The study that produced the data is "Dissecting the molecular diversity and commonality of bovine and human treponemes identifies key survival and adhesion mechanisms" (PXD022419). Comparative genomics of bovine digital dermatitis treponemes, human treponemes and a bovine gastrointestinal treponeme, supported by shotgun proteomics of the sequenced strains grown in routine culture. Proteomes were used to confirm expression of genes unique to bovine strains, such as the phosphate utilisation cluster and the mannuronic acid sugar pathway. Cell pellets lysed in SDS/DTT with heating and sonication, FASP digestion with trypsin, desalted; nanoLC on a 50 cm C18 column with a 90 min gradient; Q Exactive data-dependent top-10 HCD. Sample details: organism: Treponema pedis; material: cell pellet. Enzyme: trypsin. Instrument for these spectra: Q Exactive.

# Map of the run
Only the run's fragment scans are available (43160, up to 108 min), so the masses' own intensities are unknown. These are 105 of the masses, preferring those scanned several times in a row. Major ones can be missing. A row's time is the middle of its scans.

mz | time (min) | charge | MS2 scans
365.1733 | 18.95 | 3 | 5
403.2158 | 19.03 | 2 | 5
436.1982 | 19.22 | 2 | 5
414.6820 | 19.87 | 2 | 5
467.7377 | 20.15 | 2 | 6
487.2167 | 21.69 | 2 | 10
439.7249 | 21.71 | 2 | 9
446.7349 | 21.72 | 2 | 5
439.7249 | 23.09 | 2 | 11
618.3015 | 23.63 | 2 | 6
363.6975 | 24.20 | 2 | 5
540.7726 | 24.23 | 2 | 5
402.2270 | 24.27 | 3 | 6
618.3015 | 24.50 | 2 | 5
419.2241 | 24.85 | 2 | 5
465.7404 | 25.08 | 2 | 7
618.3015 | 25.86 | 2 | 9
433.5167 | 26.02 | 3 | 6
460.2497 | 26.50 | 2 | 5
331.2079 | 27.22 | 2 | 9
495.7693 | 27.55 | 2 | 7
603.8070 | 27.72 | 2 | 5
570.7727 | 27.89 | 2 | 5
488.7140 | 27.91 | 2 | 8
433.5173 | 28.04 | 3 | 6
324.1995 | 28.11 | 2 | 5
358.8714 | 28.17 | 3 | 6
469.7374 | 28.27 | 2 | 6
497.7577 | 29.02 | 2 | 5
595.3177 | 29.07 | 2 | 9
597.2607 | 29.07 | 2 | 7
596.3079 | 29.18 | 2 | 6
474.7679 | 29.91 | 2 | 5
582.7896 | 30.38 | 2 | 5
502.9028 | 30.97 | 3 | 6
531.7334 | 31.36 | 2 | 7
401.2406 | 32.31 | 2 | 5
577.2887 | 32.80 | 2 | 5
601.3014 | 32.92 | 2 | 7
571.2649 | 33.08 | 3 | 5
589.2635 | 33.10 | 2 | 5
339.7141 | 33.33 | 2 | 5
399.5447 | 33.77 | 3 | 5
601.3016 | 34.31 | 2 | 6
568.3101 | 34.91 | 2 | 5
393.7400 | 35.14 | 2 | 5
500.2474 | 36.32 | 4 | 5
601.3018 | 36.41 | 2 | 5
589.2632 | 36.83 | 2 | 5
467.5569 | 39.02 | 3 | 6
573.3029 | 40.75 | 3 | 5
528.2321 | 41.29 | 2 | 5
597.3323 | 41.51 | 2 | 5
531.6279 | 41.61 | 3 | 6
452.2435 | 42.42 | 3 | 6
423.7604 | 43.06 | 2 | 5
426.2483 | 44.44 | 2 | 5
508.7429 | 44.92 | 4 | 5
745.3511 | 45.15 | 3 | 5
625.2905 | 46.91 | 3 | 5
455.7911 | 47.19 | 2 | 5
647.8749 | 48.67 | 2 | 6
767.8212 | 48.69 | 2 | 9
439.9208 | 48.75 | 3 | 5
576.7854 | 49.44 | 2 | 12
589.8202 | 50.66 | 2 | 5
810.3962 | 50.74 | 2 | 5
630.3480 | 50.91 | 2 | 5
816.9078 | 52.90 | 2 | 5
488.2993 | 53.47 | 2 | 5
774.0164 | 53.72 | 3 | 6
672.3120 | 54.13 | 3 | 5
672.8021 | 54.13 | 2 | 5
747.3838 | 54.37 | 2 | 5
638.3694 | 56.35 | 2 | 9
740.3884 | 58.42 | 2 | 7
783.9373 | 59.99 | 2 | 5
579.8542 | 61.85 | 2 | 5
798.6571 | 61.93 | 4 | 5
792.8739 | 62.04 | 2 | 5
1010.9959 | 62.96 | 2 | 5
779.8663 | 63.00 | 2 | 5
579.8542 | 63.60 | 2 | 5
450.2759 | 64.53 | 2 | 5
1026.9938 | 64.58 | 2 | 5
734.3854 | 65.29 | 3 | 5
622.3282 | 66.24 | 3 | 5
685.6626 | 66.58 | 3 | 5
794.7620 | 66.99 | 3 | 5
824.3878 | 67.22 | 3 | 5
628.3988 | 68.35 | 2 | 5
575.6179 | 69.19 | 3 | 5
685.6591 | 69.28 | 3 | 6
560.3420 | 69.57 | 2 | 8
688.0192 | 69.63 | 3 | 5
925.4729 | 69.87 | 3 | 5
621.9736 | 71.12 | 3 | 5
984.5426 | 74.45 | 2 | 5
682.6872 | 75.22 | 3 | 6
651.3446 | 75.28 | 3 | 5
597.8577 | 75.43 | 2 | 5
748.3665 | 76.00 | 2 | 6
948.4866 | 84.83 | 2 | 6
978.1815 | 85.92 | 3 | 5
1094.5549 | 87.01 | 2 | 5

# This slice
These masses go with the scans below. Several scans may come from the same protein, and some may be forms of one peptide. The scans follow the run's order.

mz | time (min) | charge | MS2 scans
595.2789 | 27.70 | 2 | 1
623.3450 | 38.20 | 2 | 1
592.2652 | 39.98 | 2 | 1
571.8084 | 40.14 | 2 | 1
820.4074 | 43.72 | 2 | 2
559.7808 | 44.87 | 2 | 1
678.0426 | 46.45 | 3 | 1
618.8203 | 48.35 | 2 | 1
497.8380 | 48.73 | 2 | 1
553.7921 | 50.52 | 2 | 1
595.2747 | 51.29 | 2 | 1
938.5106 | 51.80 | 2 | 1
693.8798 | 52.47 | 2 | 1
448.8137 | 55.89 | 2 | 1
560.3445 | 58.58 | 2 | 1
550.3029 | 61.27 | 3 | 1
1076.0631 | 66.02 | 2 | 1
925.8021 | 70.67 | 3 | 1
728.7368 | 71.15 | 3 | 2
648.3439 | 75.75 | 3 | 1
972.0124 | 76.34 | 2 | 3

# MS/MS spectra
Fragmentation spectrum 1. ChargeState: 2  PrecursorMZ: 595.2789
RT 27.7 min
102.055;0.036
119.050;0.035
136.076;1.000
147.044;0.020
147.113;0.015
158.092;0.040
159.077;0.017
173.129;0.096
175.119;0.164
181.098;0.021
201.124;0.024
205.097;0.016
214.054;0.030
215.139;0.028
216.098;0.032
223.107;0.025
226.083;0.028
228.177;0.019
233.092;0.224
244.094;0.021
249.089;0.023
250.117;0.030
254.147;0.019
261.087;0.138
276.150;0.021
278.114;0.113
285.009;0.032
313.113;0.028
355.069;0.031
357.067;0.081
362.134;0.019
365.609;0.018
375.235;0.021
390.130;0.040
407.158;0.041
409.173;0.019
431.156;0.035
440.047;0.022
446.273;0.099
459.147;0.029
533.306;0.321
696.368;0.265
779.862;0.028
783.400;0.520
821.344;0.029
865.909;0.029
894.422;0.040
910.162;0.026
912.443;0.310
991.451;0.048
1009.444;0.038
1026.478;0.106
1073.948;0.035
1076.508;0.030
Annotation: 102.055 (immonium E) | 136.076 (immonium Y) | 158.092 (y1-NH3+) | 159.077 (SA internal) | 173.129 (SI-CO internal) | 175.119 (y1+) | 201.124 (SI internal) | 216.098 (NE-CO internal) | 226.083 (NE-H2O internal) | 244.094 (NE internal) | 250.117 (a2+) | 261.087 (b2-NH3+) | 278.114 (b2+) | 375.235 (y3+) | 390.130 (b3-NH3+) | 407.158 (b3+) | 409.173 (SYSA internal) | 446.273 (y4+) | 533.306 (y5+) | 696.368 (y6+) | 783.400 (y7+) | 912.443 (y8+) | 1026.478 (y9+)
Call: YNESYSASIR, 99%
From: UvrABC system protein A (uvrA, S5ZP57, Treponema pedis)

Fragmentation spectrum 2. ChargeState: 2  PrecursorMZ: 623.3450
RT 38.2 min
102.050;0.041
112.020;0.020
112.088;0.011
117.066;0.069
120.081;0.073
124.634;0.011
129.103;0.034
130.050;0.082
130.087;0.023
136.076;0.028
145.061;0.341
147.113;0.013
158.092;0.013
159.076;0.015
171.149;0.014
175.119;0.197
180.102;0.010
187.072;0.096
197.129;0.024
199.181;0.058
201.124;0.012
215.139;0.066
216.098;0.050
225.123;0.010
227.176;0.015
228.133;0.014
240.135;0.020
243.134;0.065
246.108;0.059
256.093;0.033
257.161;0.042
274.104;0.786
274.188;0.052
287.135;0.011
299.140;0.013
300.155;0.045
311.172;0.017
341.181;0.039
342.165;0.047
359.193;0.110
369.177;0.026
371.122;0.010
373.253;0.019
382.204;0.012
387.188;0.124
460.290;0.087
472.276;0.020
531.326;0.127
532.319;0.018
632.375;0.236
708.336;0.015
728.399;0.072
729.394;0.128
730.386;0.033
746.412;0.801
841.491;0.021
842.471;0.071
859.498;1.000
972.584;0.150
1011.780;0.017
Annotation: 112.088 (immonium R-NH3) | 117.066 (a2+) | 145.061 (b2+) | 158.092 (y1-NH3+) | 159.076 (AS internal) | 175.119 (y1+) | 187.072 (GE internal) | 199.181 (IL-CO internal) | 215.139 (EI-CO internal) | 216.098 (NT internal) | 225.123 (EI-H2O internal) | 227.176 (IL internal) | 228.133 (LN internal) | 243.134 (EI internal) | 246.108 (a3+) | 256.093 (b3-H2O+) | 257.161 (y2-NH3+) | 274.104 (b3+) | 274.188 (y2+) | 287.135 (NTA internal) | 300.155 (GEI internal) | 359.193 (a4+) | 369.177 (b4-H2O+) | 373.253 (y3+) | 387.188 (b4+) | 460.290 (y4+) | 531.326 (y5+) | 632.375 (y6+) | 728.399 (y7-H2O+) | 729.394 (y7-NH3+) | 746.412 (y7+) | 841.491 (y8-H2O+) | 842.471 (y8-NH3+) | 859.498 (y8+) | 972.584 (y9+)
Call: SGEILNTASVVR, 99%
From: Transcriptional regulator (TPE_1909, S6A0V2, Treponema pedis)

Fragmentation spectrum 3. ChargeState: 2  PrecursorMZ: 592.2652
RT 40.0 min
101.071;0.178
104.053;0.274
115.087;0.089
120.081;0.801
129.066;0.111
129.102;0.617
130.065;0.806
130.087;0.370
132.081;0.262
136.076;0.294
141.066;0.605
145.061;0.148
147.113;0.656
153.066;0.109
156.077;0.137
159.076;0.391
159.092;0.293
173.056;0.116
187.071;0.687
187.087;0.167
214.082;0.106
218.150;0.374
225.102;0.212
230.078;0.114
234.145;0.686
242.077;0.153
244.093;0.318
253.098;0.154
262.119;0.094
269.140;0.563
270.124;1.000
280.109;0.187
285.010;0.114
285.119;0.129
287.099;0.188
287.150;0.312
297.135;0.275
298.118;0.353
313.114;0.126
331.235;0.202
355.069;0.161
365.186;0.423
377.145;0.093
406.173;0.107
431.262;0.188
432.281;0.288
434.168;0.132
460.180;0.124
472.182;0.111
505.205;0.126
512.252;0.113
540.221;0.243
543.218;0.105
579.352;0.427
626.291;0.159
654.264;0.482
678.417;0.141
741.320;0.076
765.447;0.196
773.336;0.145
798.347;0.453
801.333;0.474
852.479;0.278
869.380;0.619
Annotation: 101.071 (a1+) | 104.053 (immonium M) | 120.081 (immonium F) | 129.102 (y1-H2O+) | 130.087 (y1-NH3+) | 147.113 (y1+) | 159.092 (immonium W) | 234.145 (y2+) | 287.099 (GDN internal) | 287.150 (a2+) | 297.135 (b2-H2O+) | 298.118 (b2-NH3+) | 365.186 (y3+) | 377.145 (DNF internal) | 434.168 (GDNF internal) | 512.252 (y4+) | 540.221 (b5-H2O+) | 626.291 (y5+) | 654.264 (b6-H2O+) | 741.320 (y6+) | 798.347 (y7+) | 801.333 (b7-H2O+) | 869.380 (y8+)
Call: QWAGDNFMSK, 99%
From: C_GCAxxG_C_C family protein (TPE_0928, S6A892, Treponema pedis)
Another precursor seems to contribute: ADGSSSVFTLAK (2+, m/z 591.81): 187.071 (b2+) | 218.150 (y2+) | 244.093 (b3+) | 331.235 (y3+) | 432.281 (y4+) | 579.352 (y5+) | 678.417 (y6+) | 765.447 (y7+) | 852.479 (y8+)

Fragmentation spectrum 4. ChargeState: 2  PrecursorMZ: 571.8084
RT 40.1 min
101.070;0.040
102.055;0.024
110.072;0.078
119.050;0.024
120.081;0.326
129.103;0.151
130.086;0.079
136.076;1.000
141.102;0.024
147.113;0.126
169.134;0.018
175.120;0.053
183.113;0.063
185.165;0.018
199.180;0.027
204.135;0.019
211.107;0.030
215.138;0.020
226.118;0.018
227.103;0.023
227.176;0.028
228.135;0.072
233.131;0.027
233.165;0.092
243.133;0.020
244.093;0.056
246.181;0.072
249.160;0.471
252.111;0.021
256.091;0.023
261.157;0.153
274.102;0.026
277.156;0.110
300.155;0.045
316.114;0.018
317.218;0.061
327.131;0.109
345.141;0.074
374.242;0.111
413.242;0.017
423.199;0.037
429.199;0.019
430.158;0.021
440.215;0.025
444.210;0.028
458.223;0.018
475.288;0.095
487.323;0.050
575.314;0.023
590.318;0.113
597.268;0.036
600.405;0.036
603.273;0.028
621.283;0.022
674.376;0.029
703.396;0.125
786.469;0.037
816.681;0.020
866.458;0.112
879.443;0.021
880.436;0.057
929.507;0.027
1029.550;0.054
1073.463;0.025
Annotation: 129.103 (y1-H2O+) | 130.086 (y1-NH3+) | 136.076 (immonium Y) | 147.113 (y1+) | 246.181 (y2+) | 249.160 (a2+) | 256.091 (DGT-H2O internal) | 274.102 (DGT internal) | 277.156 (b2+) | 317.218 (y3+) | 327.131 (YY internal) | 345.141 (DGTA internal) | 440.215 (b3+) | 475.288 (y5+) | 590.318 (y6+) | 703.396 (y7+) | 866.458 (y8+)
Call: LYYIDGTAVK, 99%
From: Lipoprotein (TPE_0730, S6A344, Treponema pedis)

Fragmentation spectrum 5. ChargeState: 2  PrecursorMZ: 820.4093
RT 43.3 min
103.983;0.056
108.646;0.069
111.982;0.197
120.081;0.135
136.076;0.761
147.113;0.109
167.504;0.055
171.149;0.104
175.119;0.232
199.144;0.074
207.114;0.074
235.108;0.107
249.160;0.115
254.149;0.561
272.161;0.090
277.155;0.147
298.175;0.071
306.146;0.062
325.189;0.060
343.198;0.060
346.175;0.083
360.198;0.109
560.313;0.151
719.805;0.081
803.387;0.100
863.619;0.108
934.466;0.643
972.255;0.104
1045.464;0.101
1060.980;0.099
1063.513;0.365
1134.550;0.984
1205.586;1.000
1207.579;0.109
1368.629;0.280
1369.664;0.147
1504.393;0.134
Annotation: 136.076 (immonium Y) | 175.119 (y1+) | 207.114 (YA-CO internal) | 235.108 (YA internal) | 249.160 (LY-CO internal) | 254.149 (b3-H2O+) | 272.161 (b3+) | 277.155 (LY internal) | 306.146 (YAA internal) | 360.198 (y3+) | 560.313 (y5+) | 934.466 (y8+) | 1063.513 (y9+) | 1134.550 (y10+) | 1205.586 (y11+)
Call: ASLYAAENPYSLNAR, 99%
From: Lipoprotein (TPE_0730, S6A344, Treponema pedis)

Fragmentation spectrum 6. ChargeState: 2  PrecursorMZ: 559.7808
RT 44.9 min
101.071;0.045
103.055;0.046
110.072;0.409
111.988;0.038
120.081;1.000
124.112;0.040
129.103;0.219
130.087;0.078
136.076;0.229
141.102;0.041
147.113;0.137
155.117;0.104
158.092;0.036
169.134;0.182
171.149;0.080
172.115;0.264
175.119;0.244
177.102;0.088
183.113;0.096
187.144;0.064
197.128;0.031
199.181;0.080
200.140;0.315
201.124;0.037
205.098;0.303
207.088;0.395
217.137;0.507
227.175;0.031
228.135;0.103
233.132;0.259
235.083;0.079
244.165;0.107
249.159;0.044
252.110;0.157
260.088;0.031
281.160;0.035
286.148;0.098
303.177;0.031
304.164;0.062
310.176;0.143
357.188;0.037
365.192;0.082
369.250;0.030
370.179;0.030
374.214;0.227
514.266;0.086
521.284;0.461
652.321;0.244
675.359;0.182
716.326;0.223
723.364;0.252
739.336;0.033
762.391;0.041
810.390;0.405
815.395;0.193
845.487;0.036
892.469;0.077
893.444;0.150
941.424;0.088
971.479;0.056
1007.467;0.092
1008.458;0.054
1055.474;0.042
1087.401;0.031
Annotation: 120.081 (immonium F) | 129.103 (y1-H2O+) | 130.087 (y1-NH3+) | 136.076 (immonium Y) | 147.113 (y1+) | 177.102 (a2+) | 205.098 (b2+) | 260.088 (SDG internal) | 304.164 (b3+) | 310.176 (y2+) | 514.266 (y4+) | 716.326 (y6+) | 815.395 (y7+) | 971.479 (y9+)
Call: FGVVSDGFYK, 99%
From: Lipoprotein (TPE_0730, S6A344, Treponema pedis)
Another precursor seems to contribute: M(ox)IINHNMSAMFAQR (3+, m/z 560.60): 175.119 (y1+) | 303.177 (y2+) | 374.214 (b3+) | 521.284 (y4+) | 652.321 (y5+) | 723.364 (y6+) | 810.390 (y7+) | 1055.474 (y9+)

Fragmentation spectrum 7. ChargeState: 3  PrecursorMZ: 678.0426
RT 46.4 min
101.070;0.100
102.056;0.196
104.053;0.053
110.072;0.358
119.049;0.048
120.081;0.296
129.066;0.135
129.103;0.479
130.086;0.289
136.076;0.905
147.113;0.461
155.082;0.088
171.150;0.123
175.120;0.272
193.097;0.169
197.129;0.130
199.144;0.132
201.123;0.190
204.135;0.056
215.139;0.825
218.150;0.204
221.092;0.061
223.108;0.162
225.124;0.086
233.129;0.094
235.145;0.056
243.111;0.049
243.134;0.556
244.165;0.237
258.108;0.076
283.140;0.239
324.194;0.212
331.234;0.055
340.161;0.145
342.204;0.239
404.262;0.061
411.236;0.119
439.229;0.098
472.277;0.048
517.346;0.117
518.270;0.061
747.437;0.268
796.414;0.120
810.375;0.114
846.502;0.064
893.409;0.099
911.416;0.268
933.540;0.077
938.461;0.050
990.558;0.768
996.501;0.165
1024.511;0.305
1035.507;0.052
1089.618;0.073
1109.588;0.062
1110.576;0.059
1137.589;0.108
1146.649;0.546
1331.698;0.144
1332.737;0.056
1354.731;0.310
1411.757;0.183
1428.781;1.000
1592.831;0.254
Annotation: 101.070 (immonium Q) | 102.056 (a1+) | 136.076 (immonium Y) | 155.082 (PG internal) | 171.150 (VV-CO internal) | 175.120 (y1+) | 199.144 (VV internal) | 201.123 (VT internal) | 215.139 (a2+) | 225.124 (b2-H2O+) | 243.111 (GQG internal) | 243.134 (b2+) | 283.140 (PGQ internal) | 324.194 (b3-H2O+) | 340.161 (PGQG internal) | 342.204 (b3+) | 404.262 (y3+) | 439.229 (PGQGV internal) | 472.277 (EITK internal) | 517.346 (y4+) | 747.437 (y6+) | 846.502 (y7+) | 933.540 (y8+) | 990.558 (y9+) | 1089.618 (y10+) | 1146.649 (y11+) | 1411.757 (y14-NH3+) | 1428.781 (y14+)
Call: EIVVYPGQGVGSVTEITKR, 99%
From: Transcriptional regulator (TPE_1909, S6A0V2, Treponema pedis)
Another precursor seems to contribute: RTPYYETLLAK (2+, m/z 677.87): 147.113 (y1+) | 218.150 (y2+) | 331.234 (y3+) | 518.270 (b4+) | 810.375 (b6+) | 1024.511 (b8+) | 1137.589 (b9+)

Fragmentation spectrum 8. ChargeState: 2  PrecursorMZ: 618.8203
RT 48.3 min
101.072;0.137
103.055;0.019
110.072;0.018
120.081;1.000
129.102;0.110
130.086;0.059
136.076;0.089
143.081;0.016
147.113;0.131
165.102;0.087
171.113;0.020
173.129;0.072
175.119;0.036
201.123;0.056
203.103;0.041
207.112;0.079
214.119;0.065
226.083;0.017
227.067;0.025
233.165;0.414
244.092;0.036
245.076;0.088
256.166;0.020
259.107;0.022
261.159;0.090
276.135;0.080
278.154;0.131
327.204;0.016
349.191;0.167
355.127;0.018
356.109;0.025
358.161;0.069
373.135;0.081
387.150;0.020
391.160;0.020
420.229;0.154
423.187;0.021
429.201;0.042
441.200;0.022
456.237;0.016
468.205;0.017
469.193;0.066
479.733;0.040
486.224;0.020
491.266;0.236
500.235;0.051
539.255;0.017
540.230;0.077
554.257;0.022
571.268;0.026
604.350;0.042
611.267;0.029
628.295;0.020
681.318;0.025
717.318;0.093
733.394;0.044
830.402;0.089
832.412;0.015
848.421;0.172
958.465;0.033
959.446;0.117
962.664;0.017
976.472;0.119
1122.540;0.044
Annotation: 101.072 (immonium Q) | 120.081 (immonium F) | 129.102 (y1-H2O+) | 130.086 (y1-NH3+) | 143.081 (AA internal) | 147.113 (y1+) | 214.119 (AAA internal) | 227.067 (DE-H2O internal) | 233.165 (a2+) | 244.092 (QD internal) | 245.076 (DE internal) | 256.166 (IAA internal) | 261.159 (b2+) | 276.135 (FQ internal) | 278.154 (y2+) | 327.204 (IAAA internal) | 349.191 (y3+) | 355.127 (QDE-H2O internal) | 358.161 (DEI internal) | 373.135 (QDE internal) | 391.160 (FQD internal) | 420.229 (y4+) | 429.201 (DEIA internal) | 479.733 (y9-H2O++) | 486.224 (QDEI internal) | 491.266 (y5+) | 604.350 (y6+) | 733.394 (y7+) | 830.402 (y8-H2O+) | 848.421 (y8+) | 958.465 (y9-H2O+) | 959.446 (y9-NH3+) | 976.472 (y9+)
Call: IFQDEIAAAMK, 99%
From: Transcriptional regulator (TPE_1909, S6A0V2, Treponema pedis)

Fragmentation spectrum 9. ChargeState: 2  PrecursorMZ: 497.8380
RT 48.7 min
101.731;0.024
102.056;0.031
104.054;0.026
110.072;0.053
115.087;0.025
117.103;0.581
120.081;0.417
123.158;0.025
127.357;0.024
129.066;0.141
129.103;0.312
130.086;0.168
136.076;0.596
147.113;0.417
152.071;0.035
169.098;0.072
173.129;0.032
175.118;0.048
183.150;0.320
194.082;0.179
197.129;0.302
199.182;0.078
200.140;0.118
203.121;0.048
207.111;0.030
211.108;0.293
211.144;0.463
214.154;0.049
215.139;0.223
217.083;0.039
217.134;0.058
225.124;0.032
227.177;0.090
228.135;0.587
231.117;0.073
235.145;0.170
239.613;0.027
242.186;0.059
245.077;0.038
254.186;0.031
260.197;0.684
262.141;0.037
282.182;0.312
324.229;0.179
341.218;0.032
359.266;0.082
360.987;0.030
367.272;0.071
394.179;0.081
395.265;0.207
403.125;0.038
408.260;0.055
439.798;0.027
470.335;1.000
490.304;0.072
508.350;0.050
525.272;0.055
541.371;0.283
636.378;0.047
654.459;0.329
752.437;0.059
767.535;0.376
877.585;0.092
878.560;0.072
Annotation: 129.103 (y1-H2O+) | 130.086 (y1-NH3+) | 147.113 (y1+) | 169.098 (AP internal) | 183.150 (PI-CO internal) | 199.182 (IL-CO internal) | 200.140 (a2+) | 211.108 (b2-NH3+) | 211.144 (PI internal) | 227.177 (IL internal) | 228.135 (b2+) | 242.186 (y2-H2O+) | 260.197 (y2+) | 282.182 (LAP internal) | 324.229 (PII internal) | 341.218 (b3+) | 395.265 (ILAP internal) | 470.335 (y4+) | 541.371 (y5+) | 654.459 (y6+) | 767.535 (y7+)
Call: VQILAPIIK, 99%
From: UvrABC system protein A (uvrA, S5ZP57, Treponema pedis)

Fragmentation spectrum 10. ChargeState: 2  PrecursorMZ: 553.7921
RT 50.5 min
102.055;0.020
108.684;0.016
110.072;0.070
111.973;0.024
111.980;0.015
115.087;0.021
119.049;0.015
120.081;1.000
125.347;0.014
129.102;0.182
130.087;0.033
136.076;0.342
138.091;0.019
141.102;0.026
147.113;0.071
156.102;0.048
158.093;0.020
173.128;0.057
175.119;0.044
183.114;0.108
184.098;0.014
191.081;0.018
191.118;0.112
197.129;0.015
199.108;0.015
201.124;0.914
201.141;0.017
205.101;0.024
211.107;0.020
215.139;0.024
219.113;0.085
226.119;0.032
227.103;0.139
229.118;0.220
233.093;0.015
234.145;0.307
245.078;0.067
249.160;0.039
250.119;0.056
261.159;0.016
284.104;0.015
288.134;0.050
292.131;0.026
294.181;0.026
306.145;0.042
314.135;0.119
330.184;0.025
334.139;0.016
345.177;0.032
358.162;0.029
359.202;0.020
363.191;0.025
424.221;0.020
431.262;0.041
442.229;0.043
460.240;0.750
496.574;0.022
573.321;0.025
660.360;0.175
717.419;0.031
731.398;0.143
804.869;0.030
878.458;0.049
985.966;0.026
Annotation: 102.055 (immonium E) | 120.081 (immonium F) | 129.102 (y1-H2O+) | 130.087 (y1-NH3+) | 147.113 (y1+) | 191.118 (FA-CO internal) | 199.108 (PE-CO internal) | 201.124 (a2+) | 211.107 (b2-H2O+) | 219.113 (FA internal) | 227.103 (PE internal) | 229.118 (b2+) | 234.145 (y2+) | 261.159 (LF internal) | 288.134 (FAS-H2O internal) | 306.145 (FAS internal) | 314.135 (PES internal) | 345.177 (y3-H2O+) | 363.191 (y3+) | 442.229 (y4-H2O+) | 460.240 (y4+) | 573.321 (y5+) | 660.360 (y6+) | 731.398 (y7+) | 878.458 (y8+)
Call: DLFASLPESK, 99%
From: UvrABC system protein A (uvrA, S5ZP57, Treponema pedis)

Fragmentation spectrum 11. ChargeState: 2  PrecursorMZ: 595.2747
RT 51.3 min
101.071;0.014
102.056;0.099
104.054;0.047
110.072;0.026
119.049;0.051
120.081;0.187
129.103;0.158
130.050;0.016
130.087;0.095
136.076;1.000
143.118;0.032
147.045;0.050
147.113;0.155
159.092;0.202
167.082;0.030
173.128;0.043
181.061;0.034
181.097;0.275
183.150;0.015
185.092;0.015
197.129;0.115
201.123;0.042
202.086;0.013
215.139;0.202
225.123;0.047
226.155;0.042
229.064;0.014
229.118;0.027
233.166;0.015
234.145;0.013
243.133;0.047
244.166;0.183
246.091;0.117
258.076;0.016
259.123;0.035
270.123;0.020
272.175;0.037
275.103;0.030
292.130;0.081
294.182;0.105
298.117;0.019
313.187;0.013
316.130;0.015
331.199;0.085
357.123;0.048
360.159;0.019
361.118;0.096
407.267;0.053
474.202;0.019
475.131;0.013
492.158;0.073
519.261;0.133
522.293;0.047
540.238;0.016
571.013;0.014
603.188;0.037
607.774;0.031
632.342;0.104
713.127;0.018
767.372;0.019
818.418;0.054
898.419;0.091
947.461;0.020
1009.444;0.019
Annotation: 101.071 (immonium Q) | 104.054 (immonium M) | 120.081 (immonium F) | 129.103 (y1-H2O+) | 130.087 (y1-NH3+) | 136.076 (immonium Y) | 147.113 (y1+) | 201.123 (DL-CO internal) | 229.118 (DL internal) | 246.091 (MN internal) | 275.103 (b2-NH3+) | 292.130 (b2+) | 294.182 (y2+) | 360.159 (MDL internal) | 361.118 (NMD internal) | 407.267 (y3+) | 474.202 (NMDL internal) | 492.158 (MNMD internal) | 522.293 (y4+) | 767.372 (y6+) | 898.419 (y7+) | 1009.444 (y8-NH3+)
Call: YQMNMDLFK, 99%
From: Transcriptional regulator (TPE_1909, S6A0V2, Treponema pedis)
Another precursor seems to contribute: ELEWIGMSPK (2+, m/z 595.30): 243.133 (b2+) | 244.166 (y2+) | 331.199 (y3+) | 519.261 (y5+) | 632.342 (y6+) | 947.461 (y8+)

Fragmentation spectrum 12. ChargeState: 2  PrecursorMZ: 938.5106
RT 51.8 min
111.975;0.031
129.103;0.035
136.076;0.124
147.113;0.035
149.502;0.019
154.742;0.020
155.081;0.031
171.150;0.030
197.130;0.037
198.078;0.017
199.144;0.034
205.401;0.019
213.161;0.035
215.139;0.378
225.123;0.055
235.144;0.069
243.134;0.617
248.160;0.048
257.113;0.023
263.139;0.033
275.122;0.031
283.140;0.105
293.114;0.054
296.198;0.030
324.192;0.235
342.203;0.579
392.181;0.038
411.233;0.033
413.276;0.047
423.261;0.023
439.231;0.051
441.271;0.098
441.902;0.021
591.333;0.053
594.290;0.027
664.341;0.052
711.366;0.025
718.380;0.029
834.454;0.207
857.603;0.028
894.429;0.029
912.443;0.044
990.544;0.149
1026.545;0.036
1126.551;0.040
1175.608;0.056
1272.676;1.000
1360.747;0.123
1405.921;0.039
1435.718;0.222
Against scan 7, the neutral mass is about 156.10 Da lighter. The peaks in common include that scan's b2+ and b3+. Shifted by that mass: scan 7's y3+ to 248.160 (y2+ here), y6+ to 591.333 (y5+ here), y9+ to 834.454 (y8+ here), y11+ to 990.544 (y10+ here), y14+ to 1272.676 (y13+ here).
Annotation: 129.103 (y1-H2O+) | 136.076 (immonium Y) | 147.113 (y1+) | 155.081 (PG internal) | 171.150 (VV-CO internal) | 199.144 (VV internal) | 213.161 (IV internal) | 215.139 (a2+) | 225.123 (b2-H2O+) | 235.144 (VY-CO internal) | 243.134 (b2+) | 248.160 (y2+) | 263.139 (VY internal) | 283.140 (PGQ internal) | 324.192 (b3-H2O+) | 342.203 (b3+) | 413.276 (a4+) | 423.261 (b4-H2O+) | 439.231 (PGQGV internal) | 441.271 (b4+) | 591.333 (y5+) | 718.380 (y14++) | 834.454 (y8+) | 990.544 (y10+) | 1175.608 (y12+) | 1272.676 (y13+) | 1435.718 (y14+)
Call: EIVVYPGQGVGSVTEITK, 99%
From: Transcriptional regulator (TPE_1909, S6A0V2, Treponema pedis)

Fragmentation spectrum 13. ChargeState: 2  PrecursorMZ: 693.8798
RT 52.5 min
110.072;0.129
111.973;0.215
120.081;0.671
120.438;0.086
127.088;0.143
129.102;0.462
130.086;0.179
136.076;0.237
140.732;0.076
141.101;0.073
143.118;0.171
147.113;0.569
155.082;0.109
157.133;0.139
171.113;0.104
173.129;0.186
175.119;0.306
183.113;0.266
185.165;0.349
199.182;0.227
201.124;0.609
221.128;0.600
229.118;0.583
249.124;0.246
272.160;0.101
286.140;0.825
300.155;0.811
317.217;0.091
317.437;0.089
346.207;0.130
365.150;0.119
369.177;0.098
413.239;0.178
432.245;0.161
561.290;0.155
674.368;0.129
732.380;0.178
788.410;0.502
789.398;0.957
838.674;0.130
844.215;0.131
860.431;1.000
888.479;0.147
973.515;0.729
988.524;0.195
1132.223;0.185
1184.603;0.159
Annotation: 129.102 (y1-H2O+) | 130.086 (y1-NH3+) | 147.113 (y1+) | 201.124 (a2+) | 229.118 (b2+) | 272.160 (GLT internal) | 286.140 (b3+) | 317.217 (y3+) | 432.245 (y4+) | 561.290 (y5+) | 674.368 (y6+) | 788.410 (y7+) | 988.524 (y9+)
Call: IDGLTVNLEDGIK, 99%
From: UvrABC system protein A (uvrA, S5ZP57, Treponema pedis)

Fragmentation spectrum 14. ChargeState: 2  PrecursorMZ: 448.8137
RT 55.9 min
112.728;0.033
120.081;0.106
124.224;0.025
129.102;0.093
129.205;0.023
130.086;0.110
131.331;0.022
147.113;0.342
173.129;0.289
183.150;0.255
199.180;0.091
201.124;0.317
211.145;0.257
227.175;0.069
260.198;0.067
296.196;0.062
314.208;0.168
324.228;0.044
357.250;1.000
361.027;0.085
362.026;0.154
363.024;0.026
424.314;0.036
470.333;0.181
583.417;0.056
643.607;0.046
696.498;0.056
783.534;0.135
Annotation: 129.102 (y1-H2O+) | 130.086 (y1-NH3+) | 147.113 (y1+) | 173.129 (a2+) | 183.150 (LP-CO internal) | 199.180 (LL-CO internal) | 201.124 (b2+) | 211.145 (LP internal) | 227.175 (LL internal) | 260.198 (y2+) | 296.196 (b3-H2O+) | 314.208 (b3+) | 324.228 (LLP internal) | 357.250 (y3+) | 470.333 (y4+) | 583.417 (y5+) | 696.498 (y6+) | 783.534 (y7+)
Call: LSLLLPIK, 99%
From: Lipoprotein (TPE_0730, S6A344, Treponema pedis)

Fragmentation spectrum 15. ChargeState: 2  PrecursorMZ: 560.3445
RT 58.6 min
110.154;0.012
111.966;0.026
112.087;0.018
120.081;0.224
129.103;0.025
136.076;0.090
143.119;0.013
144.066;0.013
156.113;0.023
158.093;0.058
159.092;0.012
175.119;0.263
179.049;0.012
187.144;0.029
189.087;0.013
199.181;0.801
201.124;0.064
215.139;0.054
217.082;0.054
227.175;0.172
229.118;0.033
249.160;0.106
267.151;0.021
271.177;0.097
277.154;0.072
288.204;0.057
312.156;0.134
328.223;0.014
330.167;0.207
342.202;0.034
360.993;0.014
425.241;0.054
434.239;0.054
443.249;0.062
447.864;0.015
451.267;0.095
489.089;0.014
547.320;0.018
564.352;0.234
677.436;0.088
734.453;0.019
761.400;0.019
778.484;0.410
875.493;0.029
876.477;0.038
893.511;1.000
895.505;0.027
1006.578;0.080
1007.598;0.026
Annotation: 112.087 (immonium R-NH3) | 136.076 (immonium Y) | 158.093 (y1-NH3+) | 175.119 (y1+) | 187.144 (TL-CO internal) | 189.087 (DT-CO internal) | 199.181 (a2+) | 201.124 (ID-CO internal) | 215.139 (TL internal) | 217.082 (DT internal) | 227.175 (b2+) | 229.118 (ID internal) | 249.160 (LY-CO internal) | 271.177 (y2-NH3+) | 277.154 (LY internal) | 288.204 (y2+) | 312.156 (IDT-H2O internal) | 328.223 (TLL internal) | 330.167 (IDT internal) | 342.202 (b3+) | 425.241 (b4-H2O+) | 434.239 (y3-NH3+) | 443.249 (b4+) | 451.267 (y3+) | 547.320 (y4-NH3+) | 564.352 (y4+) | 677.436 (y5+) | 778.484 (y6+) | 875.493 (y7-H2O+) | 876.477 (y7-NH3+) | 893.511 (y7+)
Call: LIDTLLYLR, 99%
From: UvrABC system protein A (uvrA, S5ZP57, Treponema pedis)

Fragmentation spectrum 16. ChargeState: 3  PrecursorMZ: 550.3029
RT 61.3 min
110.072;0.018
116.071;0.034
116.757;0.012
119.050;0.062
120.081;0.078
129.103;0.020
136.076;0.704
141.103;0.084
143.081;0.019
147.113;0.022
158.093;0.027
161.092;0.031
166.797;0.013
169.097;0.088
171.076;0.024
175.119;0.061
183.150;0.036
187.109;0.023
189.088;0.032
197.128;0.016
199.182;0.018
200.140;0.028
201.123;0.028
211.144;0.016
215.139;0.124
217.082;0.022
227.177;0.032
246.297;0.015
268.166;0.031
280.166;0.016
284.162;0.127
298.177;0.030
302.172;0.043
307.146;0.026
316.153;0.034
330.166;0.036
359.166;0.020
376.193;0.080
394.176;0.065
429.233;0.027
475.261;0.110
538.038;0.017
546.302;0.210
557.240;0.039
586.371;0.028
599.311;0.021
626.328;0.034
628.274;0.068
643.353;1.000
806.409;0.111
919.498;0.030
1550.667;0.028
Annotation: 136.076 (immonium Y) | 141.103 (PA-CO internal) | 158.093 (y1-NH3+) | 161.092 (a2+) | 169.097 (PA internal) | 171.076 (b2-H2O+) | 175.119 (y1+) | 187.109 (VS internal) | 189.088 (b2+) | 197.128 (TL-H2O internal) | 199.182 (LL-CO internal) | 215.139 (TL internal) | 217.082 (TD internal) | 227.177 (LL internal) | 268.166 (PAV internal) | 284.162 (b3-H2O+) | 302.172 (b3+) | 316.153 (TDV internal) | 330.166 (LTD internal) | 359.166 (y3-NH3+) | 376.193 (y3+) | 429.233 (LTDV internal) | 475.261 (y4+) | 546.302 (y5+) | 626.328 (y6-NH3+) | 643.353 (y6+) | 806.409 (y7+) | 919.498 (y8+)
Call: STLLTDVLYPAVSNR, 99%
From: UvrABC system protein A (uvrA, S5ZP57, Treponema pedis)

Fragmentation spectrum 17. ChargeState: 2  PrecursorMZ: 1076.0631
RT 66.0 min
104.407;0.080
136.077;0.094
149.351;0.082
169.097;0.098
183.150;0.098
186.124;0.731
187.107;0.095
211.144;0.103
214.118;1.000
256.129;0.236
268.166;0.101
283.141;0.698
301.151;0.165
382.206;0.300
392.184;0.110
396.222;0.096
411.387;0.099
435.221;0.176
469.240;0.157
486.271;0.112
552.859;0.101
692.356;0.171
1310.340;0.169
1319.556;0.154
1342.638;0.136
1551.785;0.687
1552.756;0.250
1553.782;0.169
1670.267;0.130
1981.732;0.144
Annotation: 183.150 (IP-CO internal) | 186.124 (a2+) | 187.107 (y2-NH3+) | 211.144 (IP internal) | 214.118 (b2+) | 268.166 (PLG internal) | 283.141 (b3-H2O+) | 301.151 (b3+) | 382.206 (b4-H2O+) | 435.221 (y5+) | 469.240 (b5-H2O+) | 486.271 (PLGAF internal) | 692.356 (y8+) | 1551.785 (y16+)
Call: NVSVSIPLGAFTC(cam)ITGVSGSGK, 60%
From: UvrABC system protein A (uvrA, S5ZP57, Treponema pedis), if the peptide is right

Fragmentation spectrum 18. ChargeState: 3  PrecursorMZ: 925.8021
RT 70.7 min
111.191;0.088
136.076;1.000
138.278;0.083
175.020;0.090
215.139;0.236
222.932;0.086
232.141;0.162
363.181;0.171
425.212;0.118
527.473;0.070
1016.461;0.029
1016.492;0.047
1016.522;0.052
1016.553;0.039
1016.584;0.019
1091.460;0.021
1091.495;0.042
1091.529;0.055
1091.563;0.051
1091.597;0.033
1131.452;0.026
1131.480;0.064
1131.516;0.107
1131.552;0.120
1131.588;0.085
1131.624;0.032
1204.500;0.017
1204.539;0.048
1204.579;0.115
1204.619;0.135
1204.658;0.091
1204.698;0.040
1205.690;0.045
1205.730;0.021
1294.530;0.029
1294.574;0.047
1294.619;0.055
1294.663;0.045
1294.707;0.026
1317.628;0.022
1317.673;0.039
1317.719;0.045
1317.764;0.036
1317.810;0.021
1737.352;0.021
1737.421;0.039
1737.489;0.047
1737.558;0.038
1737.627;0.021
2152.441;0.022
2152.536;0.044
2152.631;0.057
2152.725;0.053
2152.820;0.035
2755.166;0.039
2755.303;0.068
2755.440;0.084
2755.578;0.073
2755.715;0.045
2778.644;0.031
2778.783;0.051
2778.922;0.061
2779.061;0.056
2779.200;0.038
Annotation: none
Call: unidentified

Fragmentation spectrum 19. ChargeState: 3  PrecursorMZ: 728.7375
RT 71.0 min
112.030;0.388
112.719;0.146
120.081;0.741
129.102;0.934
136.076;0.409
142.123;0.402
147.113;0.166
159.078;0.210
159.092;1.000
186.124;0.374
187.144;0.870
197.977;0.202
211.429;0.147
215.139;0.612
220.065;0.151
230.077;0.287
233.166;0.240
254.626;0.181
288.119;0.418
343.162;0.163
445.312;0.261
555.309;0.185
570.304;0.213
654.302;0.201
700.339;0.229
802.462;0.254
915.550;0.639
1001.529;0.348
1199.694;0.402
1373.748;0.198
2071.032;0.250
Annotation: 129.102 (y1-H2O+) | 147.113 (y1+) | 159.092 (immonium W) | 187.144 (a2+) | 215.139 (b2+) | 288.119 (TGE internal) | 445.312 (y4+) | 700.339 (b7+) | 802.462 (y7+) | 915.550 (y8+) | 1199.694 (y11+)
Call: ITGEVAEWVANVLIEDGKLK, 90%
From: C_GCAxxG_C_C family protein (TPE_0928, S6A892, Treponema pedis)

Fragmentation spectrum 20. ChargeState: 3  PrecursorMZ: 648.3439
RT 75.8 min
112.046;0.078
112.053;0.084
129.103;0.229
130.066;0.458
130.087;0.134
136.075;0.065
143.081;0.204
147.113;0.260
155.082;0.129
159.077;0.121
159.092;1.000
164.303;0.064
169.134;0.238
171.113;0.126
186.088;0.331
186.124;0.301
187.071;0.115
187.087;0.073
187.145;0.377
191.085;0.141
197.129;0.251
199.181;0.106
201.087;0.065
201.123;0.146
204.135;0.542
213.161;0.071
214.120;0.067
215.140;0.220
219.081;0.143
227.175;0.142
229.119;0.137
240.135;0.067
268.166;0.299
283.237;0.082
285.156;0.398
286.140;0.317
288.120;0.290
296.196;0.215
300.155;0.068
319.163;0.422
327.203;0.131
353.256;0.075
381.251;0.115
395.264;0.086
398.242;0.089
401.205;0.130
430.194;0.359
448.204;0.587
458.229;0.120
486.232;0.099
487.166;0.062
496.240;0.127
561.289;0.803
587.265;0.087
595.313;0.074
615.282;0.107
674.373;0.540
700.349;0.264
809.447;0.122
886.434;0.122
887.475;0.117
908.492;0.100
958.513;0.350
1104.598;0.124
Compared with scan 19, the neutral mass is about 241.18 Da lighter. Recurring here: that scan's b2+, b7+ and y1+. Moved by the same mass: that scan's y4+ to 204.135 (y2+ here), y7+ to 561.289 (y5+ here), y8+ to 674.373 (y6+ here), y11+ to 958.513 (y9+ here).
Annotation: 129.103 (y1-H2O+) | 130.087 (y1-NH3+) | 147.113 (y1+) | 159.077 (TG internal) | 159.092 (immonium W) | 171.113 (VA internal) | 186.088 (AN internal) | 186.124 (y2-H2O+) | 187.071 (GE internal) | 187.145 (a2+) | 197.129 (b2-H2O+) | 199.181 (LI-CO internal) | 201.087 (AE internal) | 201.123 (EV-CO internal) | 204.135 (y2+) | 213.161 (VL internal) | 214.120 (NV internal) | 215.140 (b2+) | 227.175 (LI internal) | 229.119 (EV internal) | 285.156 (VAN internal) | 286.140 (GEV internal) | 288.120 (TGE internal) | 300.155 (EVA internal) | 319.163 (y3+) | 327.203 (NVL internal) | 398.242 (ANVL internal) | 401.205 (b4+) | 430.194 (y4-H2O+) | 448.204 (y4+) | 486.232 (VAEW internal) | 561.289 (y5+) | 674.373 (y6+) | 700.349 (b7+) | 886.434 (b8+) | 887.475 (y8+) | 958.513 (y9+)
Call: ITGEVAEWVANVLIEDGK, 99%
From: C_GCAxxG_C_C family protein (TPE_0928, S6A892, Treponema pedis)

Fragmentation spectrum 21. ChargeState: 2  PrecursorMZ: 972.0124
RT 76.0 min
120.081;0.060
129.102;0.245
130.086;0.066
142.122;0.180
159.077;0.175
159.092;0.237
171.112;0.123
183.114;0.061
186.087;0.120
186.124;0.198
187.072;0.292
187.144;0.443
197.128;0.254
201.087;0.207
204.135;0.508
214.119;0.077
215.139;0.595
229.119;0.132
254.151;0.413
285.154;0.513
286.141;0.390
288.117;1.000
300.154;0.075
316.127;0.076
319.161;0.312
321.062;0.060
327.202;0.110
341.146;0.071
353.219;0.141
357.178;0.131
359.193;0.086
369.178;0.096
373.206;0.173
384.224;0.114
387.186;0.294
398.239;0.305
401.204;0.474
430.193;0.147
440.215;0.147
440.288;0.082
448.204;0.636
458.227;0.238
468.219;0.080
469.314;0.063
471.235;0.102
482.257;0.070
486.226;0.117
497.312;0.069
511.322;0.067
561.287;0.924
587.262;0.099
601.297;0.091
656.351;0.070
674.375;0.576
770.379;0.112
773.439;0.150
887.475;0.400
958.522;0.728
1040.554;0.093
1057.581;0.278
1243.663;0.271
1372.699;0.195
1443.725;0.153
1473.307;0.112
Same neutral mass as scan 20, at another charge and at about the same time. Shared peaks include that scan's b4+, y2+, y3+, y4+, y5+, y6+, y8+ and y9+.
Annotation: 129.102 (y1-H2O+) | 130.086 (y1-NH3+) | 159.077 (TG internal) | 159.092 (immonium W) | 171.112 (VA internal) | 186.087 (AN internal) | 186.124 (y2-H2O+) | 187.072 (GE internal) | 187.144 (a2+) | 197.128 (b2-H2O+) | 201.087 (AE internal) | 204.135 (y2+) | 214.119 (NV internal) | 215.139 (b2+) | 229.119 (EV internal) | 254.151 (b3-H2O+) | 285.154 (VAN internal) | 286.141 (GEV internal) | 288.117 (TGE internal) | 300.154 (EVA internal) | 316.127 (EW internal) | 319.161 (y3+) | 327.202 (NVL internal) | 357.178 (GEVA internal) | 373.206 (a4+) | 384.224 (VANV internal) | 387.186 (TGEV internal) | 398.239 (ANVL internal) | 401.204 (b4+) | 430.193 (y4-H2O+) | 440.288 (NVLI internal) | 448.204 (y4+) | 471.235 (WVAN internal) | 482.257 (b5-H2O+) | 561.287 (y5+) | 656.351 (y6-H2O+) | 674.375 (y6+) | 773.439 (y7+) | 887.475 (y8+) | 958.522 (y9+) | 1040.554 (y10-NH3+) | 1057.581 (y10+) | 1243.663 (y11+) | 1372.699 (y12+) | 1443.725 (y13+)
Call: ITGEVAEWVANVLIEDGK, 99%
From: C_GCAxxG_C_C family protein (TPE_0928, S6A892, Treponema pedis)

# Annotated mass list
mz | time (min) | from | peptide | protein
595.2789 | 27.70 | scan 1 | YNESYSASIR | uvrA
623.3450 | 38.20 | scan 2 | SGEILNTASVVR | Transcriptional regulator (S6A0V2)
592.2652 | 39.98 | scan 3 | QWAGDNFMSK | C_GCAxxG_C_C family protein (S6A892)
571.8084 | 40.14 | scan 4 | LYYIDGTAVK | Lipoprotein (S6A344)
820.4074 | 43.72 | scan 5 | ASLYAAENPYSLNAR | Lipoprotein (S6A344)
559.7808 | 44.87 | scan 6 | FGVVSDGFYK | Lipoprotein (S6A344)
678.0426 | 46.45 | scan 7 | EIVVYPGQGVGSVTEITKR | Transcriptional regulator (S6A0V2)
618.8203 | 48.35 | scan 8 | IFQDEIAAAMK | Transcriptional regulator (S6A0V2)
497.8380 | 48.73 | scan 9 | VQILAPIIK | uvrA
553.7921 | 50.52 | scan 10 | DLFASLPESK | uvrA
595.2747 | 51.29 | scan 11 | YQMNMDLFK | Transcriptional regulator (S6A0V2)
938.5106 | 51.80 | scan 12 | EIVVYPGQGVGSVTEITK | Transcriptional regulator (S6A0V2)
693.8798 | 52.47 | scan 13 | IDGLTVNLEDGIK | uvrA
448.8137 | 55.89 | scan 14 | LSLLLPIK | Lipoprotein (S6A344)
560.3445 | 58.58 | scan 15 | LIDTLLYLR | uvrA
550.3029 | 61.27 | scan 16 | STLLTDVLYPAVSNR | uvrA
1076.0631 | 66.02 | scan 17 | NVSVSIPLGAFTC(cam)ITGVSGSGK (uncertain) | uvrA, if the peptide is right
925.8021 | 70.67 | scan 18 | unassigned | -
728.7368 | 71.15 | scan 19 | ITGEVAEWVANVLIEDGKLK | C_GCAxxG_C_C family protein (S6A892)
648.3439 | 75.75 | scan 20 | ITGEVAEWVANVLIEDGK | C_GCAxxG_C_C family protein (S6A892)
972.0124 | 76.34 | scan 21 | ITGEVAEWVANVLIEDGK | C_GCAxxG_C_C family protein (S6A892)

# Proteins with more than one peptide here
- Scans 1, 9, 10, 13, 15 and 16: 6 peptides of UvrABC system protein A (uvrA, S5ZP57, Treponema pedis). These scans cover residues 159-167, 190-202, 400-409, 542-550, 661-675 and 726-735 of its 957 residues. Scan 17 may belong here too.
- Scans 2, 7, 8, 11 and 12: 5 peptides of Transcriptional regulator (TPE_1909, S6A0V2, Treponema pedis). These scans cover residues 11-29, 93-113 and 138-148 of its 217 residues.
- Scans 3, 19, 20 and 21: 3 peptides of C_GCAxxG_C_C family protein (TPE_0928, S6A892, Treponema pedis). These scans cover residues 116-125 and 134-153 of its 155 residues.
- Scans 4, 5, 6 and 14: 4 peptides of Lipoprotein (TPE_0730, S6A344, Treponema pedis). These scans cover residues 133-140, 149-163, 187-196 and 746-755 of its 792 residues.